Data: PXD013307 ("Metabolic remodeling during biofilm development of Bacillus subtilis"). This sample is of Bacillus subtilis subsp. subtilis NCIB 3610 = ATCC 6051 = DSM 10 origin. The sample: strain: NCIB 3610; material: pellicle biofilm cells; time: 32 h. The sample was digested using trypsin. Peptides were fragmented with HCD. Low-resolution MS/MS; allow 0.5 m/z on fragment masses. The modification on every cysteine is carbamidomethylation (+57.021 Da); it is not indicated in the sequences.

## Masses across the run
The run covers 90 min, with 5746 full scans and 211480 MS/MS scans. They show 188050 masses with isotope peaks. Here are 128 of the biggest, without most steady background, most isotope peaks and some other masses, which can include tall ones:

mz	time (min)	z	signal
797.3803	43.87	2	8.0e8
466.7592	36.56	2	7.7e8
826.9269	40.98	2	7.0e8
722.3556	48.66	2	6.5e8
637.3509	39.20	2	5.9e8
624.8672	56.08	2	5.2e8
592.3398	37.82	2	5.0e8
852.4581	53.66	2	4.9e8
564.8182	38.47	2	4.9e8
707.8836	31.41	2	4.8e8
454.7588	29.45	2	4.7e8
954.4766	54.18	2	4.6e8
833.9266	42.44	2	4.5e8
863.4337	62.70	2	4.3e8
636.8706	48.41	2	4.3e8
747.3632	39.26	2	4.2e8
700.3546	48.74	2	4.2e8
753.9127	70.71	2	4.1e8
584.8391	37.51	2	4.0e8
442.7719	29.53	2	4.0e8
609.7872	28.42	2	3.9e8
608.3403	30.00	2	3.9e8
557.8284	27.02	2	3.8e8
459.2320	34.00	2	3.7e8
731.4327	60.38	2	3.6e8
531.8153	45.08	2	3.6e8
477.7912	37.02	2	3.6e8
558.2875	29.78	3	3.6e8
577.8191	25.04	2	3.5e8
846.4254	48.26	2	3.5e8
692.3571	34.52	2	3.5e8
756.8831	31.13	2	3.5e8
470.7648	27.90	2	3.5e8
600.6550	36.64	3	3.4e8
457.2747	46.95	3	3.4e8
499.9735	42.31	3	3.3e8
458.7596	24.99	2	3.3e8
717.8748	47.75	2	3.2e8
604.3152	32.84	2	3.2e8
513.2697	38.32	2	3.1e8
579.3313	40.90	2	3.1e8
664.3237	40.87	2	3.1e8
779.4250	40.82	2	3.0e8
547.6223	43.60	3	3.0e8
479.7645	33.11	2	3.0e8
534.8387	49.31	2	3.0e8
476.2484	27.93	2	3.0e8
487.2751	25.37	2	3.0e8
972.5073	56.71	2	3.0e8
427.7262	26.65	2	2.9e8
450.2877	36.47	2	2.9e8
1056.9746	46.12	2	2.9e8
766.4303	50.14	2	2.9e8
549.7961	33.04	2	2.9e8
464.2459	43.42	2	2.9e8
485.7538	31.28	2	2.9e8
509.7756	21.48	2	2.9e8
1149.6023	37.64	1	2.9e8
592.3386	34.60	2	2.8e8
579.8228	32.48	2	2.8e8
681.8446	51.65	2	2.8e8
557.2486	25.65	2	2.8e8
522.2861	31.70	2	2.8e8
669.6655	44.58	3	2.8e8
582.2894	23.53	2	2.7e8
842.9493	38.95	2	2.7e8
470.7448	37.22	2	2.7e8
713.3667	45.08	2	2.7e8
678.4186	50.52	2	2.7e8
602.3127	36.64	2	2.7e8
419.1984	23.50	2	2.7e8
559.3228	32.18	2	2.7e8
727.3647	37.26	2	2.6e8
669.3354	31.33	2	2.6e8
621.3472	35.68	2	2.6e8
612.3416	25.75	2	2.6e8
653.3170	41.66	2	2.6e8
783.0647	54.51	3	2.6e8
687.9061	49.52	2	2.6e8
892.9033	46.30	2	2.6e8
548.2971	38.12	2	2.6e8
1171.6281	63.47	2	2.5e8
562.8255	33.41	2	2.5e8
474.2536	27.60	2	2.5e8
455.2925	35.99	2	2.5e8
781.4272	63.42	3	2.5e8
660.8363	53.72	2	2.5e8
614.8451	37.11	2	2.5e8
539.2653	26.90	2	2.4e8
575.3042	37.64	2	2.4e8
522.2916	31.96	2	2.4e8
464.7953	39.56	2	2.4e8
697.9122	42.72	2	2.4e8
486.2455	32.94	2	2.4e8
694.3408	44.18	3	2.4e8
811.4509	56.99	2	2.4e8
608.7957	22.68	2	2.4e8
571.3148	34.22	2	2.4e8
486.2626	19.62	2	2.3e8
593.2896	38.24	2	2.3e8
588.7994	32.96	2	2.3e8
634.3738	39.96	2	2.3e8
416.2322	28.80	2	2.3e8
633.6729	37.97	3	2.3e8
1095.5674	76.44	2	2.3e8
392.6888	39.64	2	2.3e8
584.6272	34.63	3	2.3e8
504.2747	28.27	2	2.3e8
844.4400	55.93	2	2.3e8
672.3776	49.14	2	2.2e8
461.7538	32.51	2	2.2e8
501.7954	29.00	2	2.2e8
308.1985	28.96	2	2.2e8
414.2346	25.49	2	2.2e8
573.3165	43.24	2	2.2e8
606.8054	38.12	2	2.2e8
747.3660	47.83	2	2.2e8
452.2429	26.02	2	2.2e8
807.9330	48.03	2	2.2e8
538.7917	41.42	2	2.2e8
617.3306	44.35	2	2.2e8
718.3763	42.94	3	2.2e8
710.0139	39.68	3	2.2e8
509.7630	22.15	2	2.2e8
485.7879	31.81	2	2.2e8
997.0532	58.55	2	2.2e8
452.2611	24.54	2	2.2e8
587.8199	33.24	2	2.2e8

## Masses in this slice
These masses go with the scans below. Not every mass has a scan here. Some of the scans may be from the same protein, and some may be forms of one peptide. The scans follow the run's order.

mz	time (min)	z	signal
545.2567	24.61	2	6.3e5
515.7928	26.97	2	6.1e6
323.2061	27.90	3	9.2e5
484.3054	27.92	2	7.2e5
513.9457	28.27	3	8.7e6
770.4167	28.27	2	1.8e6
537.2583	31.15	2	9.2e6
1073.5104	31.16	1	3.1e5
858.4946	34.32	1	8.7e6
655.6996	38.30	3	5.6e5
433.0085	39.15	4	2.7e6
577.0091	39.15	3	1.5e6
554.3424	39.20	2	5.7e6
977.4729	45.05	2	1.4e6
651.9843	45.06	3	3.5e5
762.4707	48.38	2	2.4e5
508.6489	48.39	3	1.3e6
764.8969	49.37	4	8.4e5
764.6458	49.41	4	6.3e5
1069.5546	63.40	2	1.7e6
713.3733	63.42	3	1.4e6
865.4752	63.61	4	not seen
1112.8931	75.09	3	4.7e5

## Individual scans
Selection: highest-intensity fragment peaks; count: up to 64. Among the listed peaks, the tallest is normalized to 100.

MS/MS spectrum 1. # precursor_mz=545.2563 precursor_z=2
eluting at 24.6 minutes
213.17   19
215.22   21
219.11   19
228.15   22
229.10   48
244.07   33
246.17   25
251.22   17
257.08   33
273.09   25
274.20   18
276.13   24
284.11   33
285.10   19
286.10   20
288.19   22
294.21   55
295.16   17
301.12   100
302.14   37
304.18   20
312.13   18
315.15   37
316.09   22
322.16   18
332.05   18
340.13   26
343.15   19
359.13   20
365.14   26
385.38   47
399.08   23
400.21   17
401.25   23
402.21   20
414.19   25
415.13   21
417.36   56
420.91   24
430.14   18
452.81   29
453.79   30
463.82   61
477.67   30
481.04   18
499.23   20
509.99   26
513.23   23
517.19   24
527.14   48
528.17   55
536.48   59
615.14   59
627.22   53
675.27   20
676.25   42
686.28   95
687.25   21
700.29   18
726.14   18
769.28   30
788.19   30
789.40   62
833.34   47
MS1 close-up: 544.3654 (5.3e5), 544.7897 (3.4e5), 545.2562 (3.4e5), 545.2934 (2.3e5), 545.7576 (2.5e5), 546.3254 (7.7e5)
Peak annotations:
y2 294.21
y3 365.14
y4 528.17
y5 615.14
y6 686.28
y7 833.34
y7++ 417.36
y8++ 452.81
b4 257.08
y2-H2O 276.13
a4 229.10
p-H2O++ 536.48
y6 isotope 687.25
Candidates, best first:
  AGGAM(ox)ASYAFK	very high, 99%
Source protein: UPF0340 protein YwlG (ywlG, P39157)

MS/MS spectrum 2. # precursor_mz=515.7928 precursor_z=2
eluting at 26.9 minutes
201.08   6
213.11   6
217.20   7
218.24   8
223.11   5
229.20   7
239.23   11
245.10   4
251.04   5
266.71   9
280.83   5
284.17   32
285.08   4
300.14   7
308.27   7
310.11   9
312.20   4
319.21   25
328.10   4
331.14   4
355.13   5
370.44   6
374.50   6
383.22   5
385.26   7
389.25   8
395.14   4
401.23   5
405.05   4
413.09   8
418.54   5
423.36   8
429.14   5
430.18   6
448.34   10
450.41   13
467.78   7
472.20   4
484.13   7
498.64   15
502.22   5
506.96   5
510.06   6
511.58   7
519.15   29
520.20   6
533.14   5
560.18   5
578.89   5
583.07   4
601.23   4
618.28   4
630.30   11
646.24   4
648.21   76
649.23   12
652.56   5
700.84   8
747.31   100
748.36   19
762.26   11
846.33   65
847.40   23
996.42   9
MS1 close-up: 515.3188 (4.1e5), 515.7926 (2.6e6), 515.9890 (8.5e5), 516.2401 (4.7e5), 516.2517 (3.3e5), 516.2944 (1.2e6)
Peak annotations:
y2 218.24
y3 319.21
y4 448.34
y5 519.15
y6 648.21
y7 747.31
y8 846.33
b3 284.17
b4 383.22
y2-NH3 201.08
y4-H2O 430.18
y5-NH3 502.22
y6-H2O 630.30
a4 355.13
y5 isotope 520.20
y6 isotope 649.23
y7 isotope 748.36
y8 isotope 847.40
Candidates, best first:
  ALVVEAETAK	very high, 99%
Source protein: UPF0340 protein YwlG (ywlG, P39157)

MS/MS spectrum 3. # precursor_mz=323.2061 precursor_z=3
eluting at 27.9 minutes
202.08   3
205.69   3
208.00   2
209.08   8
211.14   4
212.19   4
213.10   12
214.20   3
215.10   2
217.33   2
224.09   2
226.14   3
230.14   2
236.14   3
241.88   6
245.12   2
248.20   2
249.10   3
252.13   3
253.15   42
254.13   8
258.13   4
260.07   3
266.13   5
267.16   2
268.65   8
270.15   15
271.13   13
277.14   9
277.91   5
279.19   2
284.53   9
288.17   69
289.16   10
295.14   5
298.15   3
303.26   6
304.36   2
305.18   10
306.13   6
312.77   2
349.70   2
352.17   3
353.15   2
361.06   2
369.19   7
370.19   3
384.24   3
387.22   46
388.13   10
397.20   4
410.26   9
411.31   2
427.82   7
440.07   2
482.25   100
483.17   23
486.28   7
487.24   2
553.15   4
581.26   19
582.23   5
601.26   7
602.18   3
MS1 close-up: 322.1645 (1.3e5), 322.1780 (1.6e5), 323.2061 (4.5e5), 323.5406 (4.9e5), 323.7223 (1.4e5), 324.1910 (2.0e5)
Peak annotations:
y2 288.17
y3 387.22
y4 486.28
y5 601.26
b2 270.15
b4 482.25
b5 581.26
b2-NH3 253.15
y3 isotope 388.13
b4 isotope 483.17
y4 isotope 487.24
b5 isotope 582.23
y5 isotope 602.18
Candidates, best first:
  LRPDVVIR	very high, 99%
Source protein: 2-succinyl-5-enolpyruvyl-6-hydroxy-3-cyclohexene-1-carboxylate synthase (menD, P23970)

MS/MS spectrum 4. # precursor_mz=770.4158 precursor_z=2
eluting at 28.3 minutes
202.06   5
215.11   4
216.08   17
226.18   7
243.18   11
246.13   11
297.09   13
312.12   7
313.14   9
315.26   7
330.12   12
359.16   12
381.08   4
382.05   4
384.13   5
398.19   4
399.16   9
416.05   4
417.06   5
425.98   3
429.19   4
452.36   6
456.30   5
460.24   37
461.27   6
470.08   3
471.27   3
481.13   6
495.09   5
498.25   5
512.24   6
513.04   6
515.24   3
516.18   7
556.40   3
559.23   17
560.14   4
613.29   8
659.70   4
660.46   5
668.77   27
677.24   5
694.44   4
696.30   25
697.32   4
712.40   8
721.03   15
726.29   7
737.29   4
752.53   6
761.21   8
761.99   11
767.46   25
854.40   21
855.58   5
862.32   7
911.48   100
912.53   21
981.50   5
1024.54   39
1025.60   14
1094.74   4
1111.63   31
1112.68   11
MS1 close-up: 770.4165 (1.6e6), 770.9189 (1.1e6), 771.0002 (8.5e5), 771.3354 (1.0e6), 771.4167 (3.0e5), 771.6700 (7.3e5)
Peak annotations:
y2 246.13
y3 359.16
y4 460.24
y5 559.23
y6 696.30
y7 767.46
y8 854.40
y9 911.48
y9++ 456.30
y10 1024.54
y11 1111.63
y11++ 556.40
y12++ 613.29
y14++ 721.03
b3 315.26
b4 429.19
b5 516.18
b10 981.50
b3-H2O 297.09
b5-H2O 498.25
y4 isotope 461.27
y5 isotope 560.14
y6 isotope 697.32
y8 isotope 855.58
y9 isotope 912.53
y10 isotope 1025.60
y11 isotope 1112.68
Candidates, best first:
  VSQNSLGSAHVTLAR	very high, 99%
Source protein: UPF0340 protein YwlG (ywlG, P39157)

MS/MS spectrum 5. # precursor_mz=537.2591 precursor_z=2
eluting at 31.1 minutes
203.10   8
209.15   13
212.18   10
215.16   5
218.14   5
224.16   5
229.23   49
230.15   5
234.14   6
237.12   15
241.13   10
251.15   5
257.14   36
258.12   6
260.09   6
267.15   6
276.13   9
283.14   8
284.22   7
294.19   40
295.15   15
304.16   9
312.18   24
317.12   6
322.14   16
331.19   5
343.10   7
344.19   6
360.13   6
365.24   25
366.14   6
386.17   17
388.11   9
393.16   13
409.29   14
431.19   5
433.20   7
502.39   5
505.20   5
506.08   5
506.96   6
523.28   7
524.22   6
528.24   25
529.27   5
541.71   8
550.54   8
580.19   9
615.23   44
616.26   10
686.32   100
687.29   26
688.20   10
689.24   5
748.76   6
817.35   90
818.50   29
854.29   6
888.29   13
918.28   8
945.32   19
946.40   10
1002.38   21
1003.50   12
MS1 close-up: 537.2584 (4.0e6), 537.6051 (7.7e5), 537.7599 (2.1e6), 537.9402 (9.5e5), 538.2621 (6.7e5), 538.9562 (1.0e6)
Relative to scan 1, the neutral mass is about 15.99 Da lighter. Shared peaks include that scan's b4, y2, y3, y5 and y6. Moved by the same mass, divided by the ion's charge: scan 1's y7 to 817.35, y7++ to 409.29.
Peak annotations:
y2 294.19
y3 365.24
y5 615.23
y6 686.32
y7 817.35
y7++ 409.29
y8 888.29
y9 945.32
y10 1002.38
b4 257.14
b5 388.11
y2-H2O 276.13
a4 229.23
a5 360.13
a6 431.19
y3 isotope 366.14
y5 isotope 616.26
y6 isotope 687.29
y7 isotope 818.50
y9 isotope 946.40
y10 isotope 1003.50
Candidates, best first:
  AGGAMASYAFK	very high, 99%
Source protein: UPF0340 protein YwlG (ywlG, P39157)

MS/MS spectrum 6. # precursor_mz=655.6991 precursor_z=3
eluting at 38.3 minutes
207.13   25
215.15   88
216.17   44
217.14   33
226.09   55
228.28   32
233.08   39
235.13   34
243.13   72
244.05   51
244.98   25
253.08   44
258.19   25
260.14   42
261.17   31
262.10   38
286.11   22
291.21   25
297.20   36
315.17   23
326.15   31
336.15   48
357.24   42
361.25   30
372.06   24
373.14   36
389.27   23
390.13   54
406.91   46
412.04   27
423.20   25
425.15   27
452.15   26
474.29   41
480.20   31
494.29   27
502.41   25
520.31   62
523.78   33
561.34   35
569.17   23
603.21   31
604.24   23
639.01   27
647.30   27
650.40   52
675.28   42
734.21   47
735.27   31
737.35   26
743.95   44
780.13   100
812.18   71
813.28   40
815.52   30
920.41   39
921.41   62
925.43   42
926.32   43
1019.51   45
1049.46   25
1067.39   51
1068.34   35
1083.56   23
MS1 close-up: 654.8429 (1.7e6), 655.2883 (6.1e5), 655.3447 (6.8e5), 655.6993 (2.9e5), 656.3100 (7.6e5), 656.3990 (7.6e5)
Peak annotations:
y2 260.14
y3 389.27
y4 502.41
y9 1019.51
y14++ 780.13
y15++ 815.52
b3 336.15
y3-NH3 372.06
Candidates, best first:
  TAYAPQADKPGLHLIEIK	high, 90%
Source protein: 2-succinyl-5-enolpyruvyl-6-hydroxy-3-cyclohexene-1-carboxylate synthase (menD, P23970)

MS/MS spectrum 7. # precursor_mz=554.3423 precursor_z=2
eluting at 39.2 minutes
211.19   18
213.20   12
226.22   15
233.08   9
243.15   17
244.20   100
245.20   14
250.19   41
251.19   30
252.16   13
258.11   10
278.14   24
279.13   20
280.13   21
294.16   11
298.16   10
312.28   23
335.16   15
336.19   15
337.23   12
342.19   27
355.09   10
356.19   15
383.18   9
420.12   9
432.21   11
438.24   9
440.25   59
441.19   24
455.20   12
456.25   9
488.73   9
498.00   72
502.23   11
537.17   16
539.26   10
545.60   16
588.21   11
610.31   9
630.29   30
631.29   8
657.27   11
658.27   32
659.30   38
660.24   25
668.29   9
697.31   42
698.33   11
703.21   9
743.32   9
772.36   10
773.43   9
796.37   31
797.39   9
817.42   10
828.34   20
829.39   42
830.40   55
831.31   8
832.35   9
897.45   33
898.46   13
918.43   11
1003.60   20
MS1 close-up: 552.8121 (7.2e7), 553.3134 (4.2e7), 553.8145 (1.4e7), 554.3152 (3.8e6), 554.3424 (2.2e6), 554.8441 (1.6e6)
Peak annotations:
y2 244.20
y4 440.25
y5 539.26
y6 610.31
y7 697.31
y8 796.37
y9 897.45
b2 211.19
b3 312.28
b7 668.29
b3-H2O 294.16
a4 383.18
y10++ or b5 498.00
p-H2O++ 545.60
y4 isotope 441.19
y7 isotope 698.33
y8 isotope 797.39
y9 isotope 898.46
Candidates, best first:
  LPTVSAVPVPK	very high, 99%
Source protein: UPF0340 protein YwlG (ywlG, P39157)

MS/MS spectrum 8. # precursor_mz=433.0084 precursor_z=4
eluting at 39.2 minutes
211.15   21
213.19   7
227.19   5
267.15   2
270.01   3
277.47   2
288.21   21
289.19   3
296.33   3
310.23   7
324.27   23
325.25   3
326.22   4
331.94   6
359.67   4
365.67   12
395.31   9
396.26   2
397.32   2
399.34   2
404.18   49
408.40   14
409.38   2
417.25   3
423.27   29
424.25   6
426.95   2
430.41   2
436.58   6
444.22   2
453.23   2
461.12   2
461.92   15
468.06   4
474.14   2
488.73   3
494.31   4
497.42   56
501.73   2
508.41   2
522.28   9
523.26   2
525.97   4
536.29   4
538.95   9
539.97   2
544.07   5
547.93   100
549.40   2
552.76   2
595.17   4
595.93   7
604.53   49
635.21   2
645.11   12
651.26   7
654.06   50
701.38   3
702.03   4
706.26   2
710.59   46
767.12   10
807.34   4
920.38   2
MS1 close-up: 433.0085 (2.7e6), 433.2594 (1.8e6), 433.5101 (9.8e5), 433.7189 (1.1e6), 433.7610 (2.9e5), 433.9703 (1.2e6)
Peak annotations:
y2 288.21
y3 417.25
y5 651.26
y6 807.34
y8++ 497.42
y9++ 547.93
y9+++ 365.67
y10++ 604.53
y11++ 654.06
y12++ 710.59
y13++ 767.12
b3 310.23
b4 423.27
b5 522.28
y4-H2O 536.29
y9-H2O++ 538.95
a5 494.31
a4 or b8-H2O++ 395.31
b8++ or y6++ 404.18
y7++ or b9++ 461.92
b4 isotope 424.25
b5 isotope 523.26
Candidates, best first:
  VPIIVLTADRPHELR	very high, 99%
Source protein: 2-succinyl-5-enolpyruvyl-6-hydroxy-3-cyclohexene-1-carboxylate synthase (menD, P23970)

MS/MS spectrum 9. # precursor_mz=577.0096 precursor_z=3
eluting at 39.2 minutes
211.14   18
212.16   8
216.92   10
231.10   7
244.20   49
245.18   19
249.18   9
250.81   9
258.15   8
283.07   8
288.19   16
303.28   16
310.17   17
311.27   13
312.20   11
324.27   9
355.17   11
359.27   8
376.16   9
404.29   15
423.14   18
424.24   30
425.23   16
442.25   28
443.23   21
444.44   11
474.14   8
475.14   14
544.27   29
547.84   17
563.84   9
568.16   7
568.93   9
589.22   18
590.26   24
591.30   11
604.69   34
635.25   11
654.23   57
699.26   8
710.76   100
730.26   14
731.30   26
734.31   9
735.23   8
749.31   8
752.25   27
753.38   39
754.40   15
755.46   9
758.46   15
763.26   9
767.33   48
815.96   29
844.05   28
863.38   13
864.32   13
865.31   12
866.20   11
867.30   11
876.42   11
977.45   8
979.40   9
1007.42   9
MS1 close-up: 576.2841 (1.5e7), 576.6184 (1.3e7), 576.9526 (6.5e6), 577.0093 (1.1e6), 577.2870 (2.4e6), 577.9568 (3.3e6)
Same neutral mass as scan 8, in a different charge state and at about the same time. Recurring here: scan 8's b3, b4, y2, y9++, y10++, y11++, y12++ and y13++.
Peak annotations:
y2 288.19
y9++ 547.84
y10++ 604.69
y11++ 654.23
y12++ 710.76
y12+++ 474.14
y13++ 767.33
b3 310.17
b4 423.14
b6 635.25
b8++ or y6++ 404.29
Candidates, best first:
  VPIIVLTADRPHELR	very high, 99%
Source protein: 2-succinyl-5-enolpyruvyl-6-hydroxy-3-cyclohexene-1-carboxylate synthase (menD, P23970)

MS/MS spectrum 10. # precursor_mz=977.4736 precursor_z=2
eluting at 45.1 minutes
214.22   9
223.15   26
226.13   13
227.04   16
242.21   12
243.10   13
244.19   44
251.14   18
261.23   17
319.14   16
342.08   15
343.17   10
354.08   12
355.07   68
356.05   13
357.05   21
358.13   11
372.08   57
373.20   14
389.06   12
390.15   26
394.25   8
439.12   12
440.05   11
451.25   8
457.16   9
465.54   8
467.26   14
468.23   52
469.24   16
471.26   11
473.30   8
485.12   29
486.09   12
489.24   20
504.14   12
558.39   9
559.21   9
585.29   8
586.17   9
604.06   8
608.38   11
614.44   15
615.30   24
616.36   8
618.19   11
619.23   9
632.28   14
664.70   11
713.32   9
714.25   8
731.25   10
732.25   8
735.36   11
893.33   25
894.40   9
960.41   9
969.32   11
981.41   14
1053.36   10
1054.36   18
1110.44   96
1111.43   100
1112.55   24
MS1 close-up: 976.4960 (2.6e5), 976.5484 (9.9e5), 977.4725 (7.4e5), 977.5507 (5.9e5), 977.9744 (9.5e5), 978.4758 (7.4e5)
Peak annotations:
y3 319.14
y4 390.15
y5 489.24
y6 618.19
y9 893.33
y10 1053.36
y11 1110.44
y14++ 735.36
b2 244.19
b3 372.08
b4 485.12
b5 632.28
b6 731.25
y5-H2O 471.26
b2-H2O 226.13
b2-NH3 227.04
b3-H2O 354.08
b3-NH3 355.07
b4-H2O 467.26
b4-NH3 468.23
b5-NH3 615.30
b6-H2O 713.32
a4 457.16
b3-NH3 isotope 356.05
b3 isotope 373.20
b4-NH3 isotope 469.24
b4 isotope 486.09
b5-NH3 isotope 616.36
y9 isotope 894.40
Candidates, best first:
  QDQLFVLGCSTSEVAGSR	very high, 99%
Source protein: UPF0340 protein YwlG (ywlG, P39157)

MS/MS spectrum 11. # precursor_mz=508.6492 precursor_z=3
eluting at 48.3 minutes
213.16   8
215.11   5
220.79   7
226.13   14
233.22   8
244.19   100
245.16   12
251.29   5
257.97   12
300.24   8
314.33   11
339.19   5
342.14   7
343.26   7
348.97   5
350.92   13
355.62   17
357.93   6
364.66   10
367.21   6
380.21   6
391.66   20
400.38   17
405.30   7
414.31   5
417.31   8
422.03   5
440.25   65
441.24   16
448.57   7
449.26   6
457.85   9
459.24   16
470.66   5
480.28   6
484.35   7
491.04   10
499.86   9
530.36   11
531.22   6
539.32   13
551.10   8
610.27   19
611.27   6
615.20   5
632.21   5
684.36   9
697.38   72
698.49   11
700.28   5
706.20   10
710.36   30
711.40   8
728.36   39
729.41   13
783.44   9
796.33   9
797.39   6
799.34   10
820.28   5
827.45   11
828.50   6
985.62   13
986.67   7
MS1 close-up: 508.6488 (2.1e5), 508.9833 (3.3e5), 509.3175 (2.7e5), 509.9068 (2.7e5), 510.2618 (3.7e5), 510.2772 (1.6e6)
Against scan 7, this peptide measures about 416.26 Da heavier. The peaks in common include scan 7's y2, y4, y5, y6, y7 and y8. Moved by the same mass: scan 7's b3 to 728.36 (b6 here).
Peak annotations:
y2 244.19
y4 440.25
y4++ 220.79
y5 539.32
y6 610.27
y7 697.38
y8 796.33
y13++ 706.20
b3 417.31
b4 530.36
b5++ 314.33
b6 728.36
b6++ 364.66
b7 827.45
b7++ 414.31
b8++ 457.85
b9 985.62
y2-H2O 226.13
b6-H2O 710.36
a2 233.22
y4 isotope 441.24
y6 isotope 611.27
y7 isotope 698.49
b6 isotope 729.41
b7 isotope 828.50
b9 isotope 986.67
Candidates, best first:
  LFRLPTVSAVPVPK	very high, 99%
Source protein: UPF0340 protein YwlG (ywlG, P39157)

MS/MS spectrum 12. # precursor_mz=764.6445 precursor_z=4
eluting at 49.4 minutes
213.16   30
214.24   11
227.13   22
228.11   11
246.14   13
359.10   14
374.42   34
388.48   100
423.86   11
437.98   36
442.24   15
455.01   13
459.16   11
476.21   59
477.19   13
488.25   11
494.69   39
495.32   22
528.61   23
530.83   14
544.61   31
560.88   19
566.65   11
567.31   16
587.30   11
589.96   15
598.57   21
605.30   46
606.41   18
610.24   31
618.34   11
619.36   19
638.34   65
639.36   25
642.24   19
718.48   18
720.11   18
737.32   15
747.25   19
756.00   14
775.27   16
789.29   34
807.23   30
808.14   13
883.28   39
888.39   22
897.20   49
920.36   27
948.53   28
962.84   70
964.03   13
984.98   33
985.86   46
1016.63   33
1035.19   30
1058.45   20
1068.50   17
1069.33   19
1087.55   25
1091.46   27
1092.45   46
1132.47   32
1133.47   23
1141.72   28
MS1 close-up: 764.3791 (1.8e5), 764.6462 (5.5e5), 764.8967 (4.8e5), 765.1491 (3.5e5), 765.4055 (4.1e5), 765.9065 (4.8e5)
Peak annotations:
y4 476.21
y5 605.30
y7 807.23
y8 920.36
y10 1132.47
y13++ 737.32
y17++ 984.98
y19++ 1091.46
b4 442.24
b6 638.34
b7 775.27
b7++ 388.48
b8++ 437.98
b9++ 494.69
b10 1087.55
b15+++ 560.88
b16++ 897.20
b16+++ 598.57
b17++ 962.84
b17+++ 642.24
b19++ 1068.50
y4-NH3 459.16
b13-H2O++ 718.48
y5-H2O or y15+++ 587.30
y4 isotope 477.19
y5 isotope 606.41
b6 isotope 639.36
y7 isotope 808.14
y10 isotope 1133.47
Candidates, best first:
  RPMGPVHVNVPLREPLMPDLSDEPFGR	very high, 99%
Source protein: 2-succinyl-5-enolpyruvyl-6-hydroxy-3-cyclohexene-1-carboxylate synthase (menD, P23970)

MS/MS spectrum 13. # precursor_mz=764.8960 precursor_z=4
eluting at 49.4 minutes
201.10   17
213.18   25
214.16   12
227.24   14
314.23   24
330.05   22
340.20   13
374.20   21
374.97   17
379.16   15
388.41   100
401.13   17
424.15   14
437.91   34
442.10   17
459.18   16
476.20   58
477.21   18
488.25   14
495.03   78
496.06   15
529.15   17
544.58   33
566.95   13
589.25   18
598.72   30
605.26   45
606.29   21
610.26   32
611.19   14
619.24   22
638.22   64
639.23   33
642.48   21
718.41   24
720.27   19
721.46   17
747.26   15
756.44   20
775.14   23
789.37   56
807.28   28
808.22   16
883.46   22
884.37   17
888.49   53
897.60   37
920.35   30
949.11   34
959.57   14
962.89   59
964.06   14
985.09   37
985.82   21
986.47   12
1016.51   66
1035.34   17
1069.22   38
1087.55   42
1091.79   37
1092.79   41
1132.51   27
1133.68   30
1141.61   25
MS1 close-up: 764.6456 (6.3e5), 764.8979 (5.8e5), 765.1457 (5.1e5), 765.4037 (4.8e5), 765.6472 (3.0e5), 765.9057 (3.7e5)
Against scan 12, this peptide measures about 1.01 Da heavier. Recurring here: scan 12's b17++, y4, y5, y7, y8, y10, y17++ and y19++.
Peak annotations:
y3 379.16
y4 476.20
y5 605.26
y6 720.27
y7 807.28
y8 920.35
y9 1035.34
y10 1132.51
y17++ 985.09
y19++ 1091.79
y20++ 1141.61
b4 442.10
b6 638.22
b7++ 388.41
b8++ 437.91
b16++ 897.60
b16+++ 598.72
b17++ 962.89
b19++ 1069.22
y4-NH3 459.18
b4-H2O 424.15
b16-H2O++ 888.49
y4 isotope 477.21
y5 isotope 606.29
b6 isotope 639.23
y7 isotope 808.22
Candidates, best first:
  RPMGPVHVN(deam)VPLREPLMPDLSDEPFGR	moderate, 80%
  RPMGPVHVNVPLREPLMPDLSDEPFGR at M+1	very low, 5%
Source protein: 2-succinyl-5-enolpyruvyl-6-hydroxy-3-cyclohexene-1-carboxylate synthase (menD, P23970)

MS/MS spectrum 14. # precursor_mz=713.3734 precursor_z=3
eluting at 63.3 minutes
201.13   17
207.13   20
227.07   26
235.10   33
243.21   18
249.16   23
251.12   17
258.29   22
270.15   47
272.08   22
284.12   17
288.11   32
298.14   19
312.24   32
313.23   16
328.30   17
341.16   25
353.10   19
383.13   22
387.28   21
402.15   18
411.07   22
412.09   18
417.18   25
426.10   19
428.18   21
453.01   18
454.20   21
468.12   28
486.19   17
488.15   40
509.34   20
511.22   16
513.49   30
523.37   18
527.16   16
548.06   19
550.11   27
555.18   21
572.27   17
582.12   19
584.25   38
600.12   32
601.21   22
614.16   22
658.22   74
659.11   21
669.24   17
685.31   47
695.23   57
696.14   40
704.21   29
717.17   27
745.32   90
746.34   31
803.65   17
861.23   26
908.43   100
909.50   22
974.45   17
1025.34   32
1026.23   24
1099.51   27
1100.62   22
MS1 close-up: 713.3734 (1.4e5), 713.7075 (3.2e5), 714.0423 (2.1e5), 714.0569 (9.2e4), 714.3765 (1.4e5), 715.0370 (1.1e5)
Peak annotations:
y2 288.11
y3 417.18
y4 488.15
y6 658.22
y7 745.32
y8 908.43
y9++ 511.22
y10++ 555.18
b3 272.08
b8 717.17
y2-H2O 270.15
b7-H2O or y5-NH3 584.25
y6 isotope 659.11
y7 isotope 746.34
y8 isotope 909.50
Candidates, best first:
  IGTSGSVDIAESIYSGLAELR	very high, 99%
Source protein: UPF0340 protein YwlG (ywlG, P39157)

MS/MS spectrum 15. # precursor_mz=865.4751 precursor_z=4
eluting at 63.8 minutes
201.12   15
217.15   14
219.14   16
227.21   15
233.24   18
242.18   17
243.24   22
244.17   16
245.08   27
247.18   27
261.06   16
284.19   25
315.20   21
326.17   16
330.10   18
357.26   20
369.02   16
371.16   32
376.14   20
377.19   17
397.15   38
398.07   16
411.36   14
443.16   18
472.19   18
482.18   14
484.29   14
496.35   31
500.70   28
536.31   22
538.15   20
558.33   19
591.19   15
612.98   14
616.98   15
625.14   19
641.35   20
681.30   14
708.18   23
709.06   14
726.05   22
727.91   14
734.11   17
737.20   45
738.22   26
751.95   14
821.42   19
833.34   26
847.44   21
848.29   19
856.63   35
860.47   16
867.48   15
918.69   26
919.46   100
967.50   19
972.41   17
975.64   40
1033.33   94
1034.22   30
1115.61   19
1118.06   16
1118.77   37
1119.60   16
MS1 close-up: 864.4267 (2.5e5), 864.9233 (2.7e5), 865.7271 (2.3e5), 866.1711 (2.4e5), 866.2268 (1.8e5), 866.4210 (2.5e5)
Peak annotations:
y3 371.16
y7 737.20
y10 1115.61
y10++ 558.33
y17++ 919.46
y18++ 975.64
y19++ 1033.33
y21++ 1118.06
b3 284.19
b4 397.15
b5 496.35
b6 625.14
b9 967.50
y8-H2O 847.44
b8-H2O 821.42
y7 isotope 738.22
Candidates, best first:
  SPVLVETIQADAGIDIGDTFIGMHLKPVAVPVR	high, 90%
Source protein: UPF0340 protein YwlG (ywlG, P39157)

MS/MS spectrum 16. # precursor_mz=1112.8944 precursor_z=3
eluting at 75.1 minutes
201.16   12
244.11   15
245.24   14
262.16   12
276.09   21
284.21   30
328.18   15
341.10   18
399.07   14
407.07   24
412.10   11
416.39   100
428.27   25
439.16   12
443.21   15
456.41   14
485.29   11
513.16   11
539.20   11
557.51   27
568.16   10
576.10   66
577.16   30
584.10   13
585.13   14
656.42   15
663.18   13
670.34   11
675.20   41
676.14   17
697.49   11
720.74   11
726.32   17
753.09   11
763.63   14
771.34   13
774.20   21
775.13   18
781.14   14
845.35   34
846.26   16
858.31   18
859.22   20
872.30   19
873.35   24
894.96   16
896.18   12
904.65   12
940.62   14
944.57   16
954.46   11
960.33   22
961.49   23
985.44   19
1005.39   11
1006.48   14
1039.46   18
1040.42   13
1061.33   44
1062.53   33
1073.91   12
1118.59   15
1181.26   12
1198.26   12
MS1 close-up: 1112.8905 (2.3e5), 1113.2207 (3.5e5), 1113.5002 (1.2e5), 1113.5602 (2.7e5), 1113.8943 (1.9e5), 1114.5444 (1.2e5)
Peak annotations:
y2 262.16
y5 576.10
y6 675.20
y7 774.20
y8 845.35
y9 960.33
y10 1061.33
y25+++ 904.65
b4 412.10
b9 1039.46
y4-NH3 399.07
y5 isotope 577.16
y6 isotope 676.14
y8 isotope 846.26
b9 isotope 1040.42
y10 isotope 1062.53
Candidates, best first:
  TVNPITHYIGSFIDEFALSGITDAVVCPGSR	high, 90%
Source protein: 2-succinyl-5-enolpyruvyl-6-hydroxy-3-cyclohexene-1-carboxylate synthase (menD, P23970)

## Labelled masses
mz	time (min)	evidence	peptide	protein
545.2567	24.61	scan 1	AGGAM(ox)ASYAFK	ywlG
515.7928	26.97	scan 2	ALVVEAETAK	ywlG
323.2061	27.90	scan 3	LRPDVVIR	menD
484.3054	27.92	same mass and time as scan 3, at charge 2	LRPDVVIR	menD
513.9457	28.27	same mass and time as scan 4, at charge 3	VSQNSLGSAHVTLAR	ywlG
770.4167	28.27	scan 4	VSQNSLGSAHVTLAR	ywlG
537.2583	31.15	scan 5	AGGAMASYAFK	ywlG
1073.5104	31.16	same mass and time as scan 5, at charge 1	AGGAMASYAFK	ywlG
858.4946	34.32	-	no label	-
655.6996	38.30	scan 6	TAYAPQADKPGLHLIEIK	menD
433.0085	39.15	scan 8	VPIIVLTADRPHELR	menD
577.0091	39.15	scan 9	VPIIVLTADRPHELR	menD
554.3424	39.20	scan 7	LPTVSAVPVPK	ywlG
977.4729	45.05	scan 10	QDQLFVLGCSTSEVAGSR	ywlG
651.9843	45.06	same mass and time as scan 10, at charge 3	QDQLFVLGCSTSEVAGSR	ywlG
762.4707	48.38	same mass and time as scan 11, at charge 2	LFRLPTVSAVPVPK	ywlG
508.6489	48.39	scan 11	LFRLPTVSAVPVPK	ywlG
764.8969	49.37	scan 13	RPMGPVHVN(deam)VPLREPLMPDLSDEPFGR (modification uncertain)	menD
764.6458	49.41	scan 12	RPMGPVHVNVPLREPLMPDLSDEPFGR	menD
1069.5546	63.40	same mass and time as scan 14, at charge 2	IGTSGSVDIAESIYSGLAELR	ywlG
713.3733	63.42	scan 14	IGTSGSVDIAESIYSGLAELR	ywlG
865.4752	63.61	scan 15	SPVLVETIQADAGIDIGDTFIGMHLKPVAVPVR	ywlG
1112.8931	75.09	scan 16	TVNPITHYIGSFIDEFALSGITDAVVCPGSR	menD

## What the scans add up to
- Scans 1, 2, 4, 5, 7, 10, 11, 14 and 15: 8 peptides of UPF0340 protein YwlG (ywlG, P39157). These scans cover residues 23-61, 79-113 and 117-164 of its 180 residues.
- Scans 3, 6, 8, 9, 12, 13 and 16: 5 peptides of 2-succinyl-5-enolpyruvyl-6-hydroxy-3-cyclohexene-1-carboxylate synthase (menD, P23970). These scans cover residues 2-32, 97-111, 162-188, 284-291 and 536-553 of its 580 residues.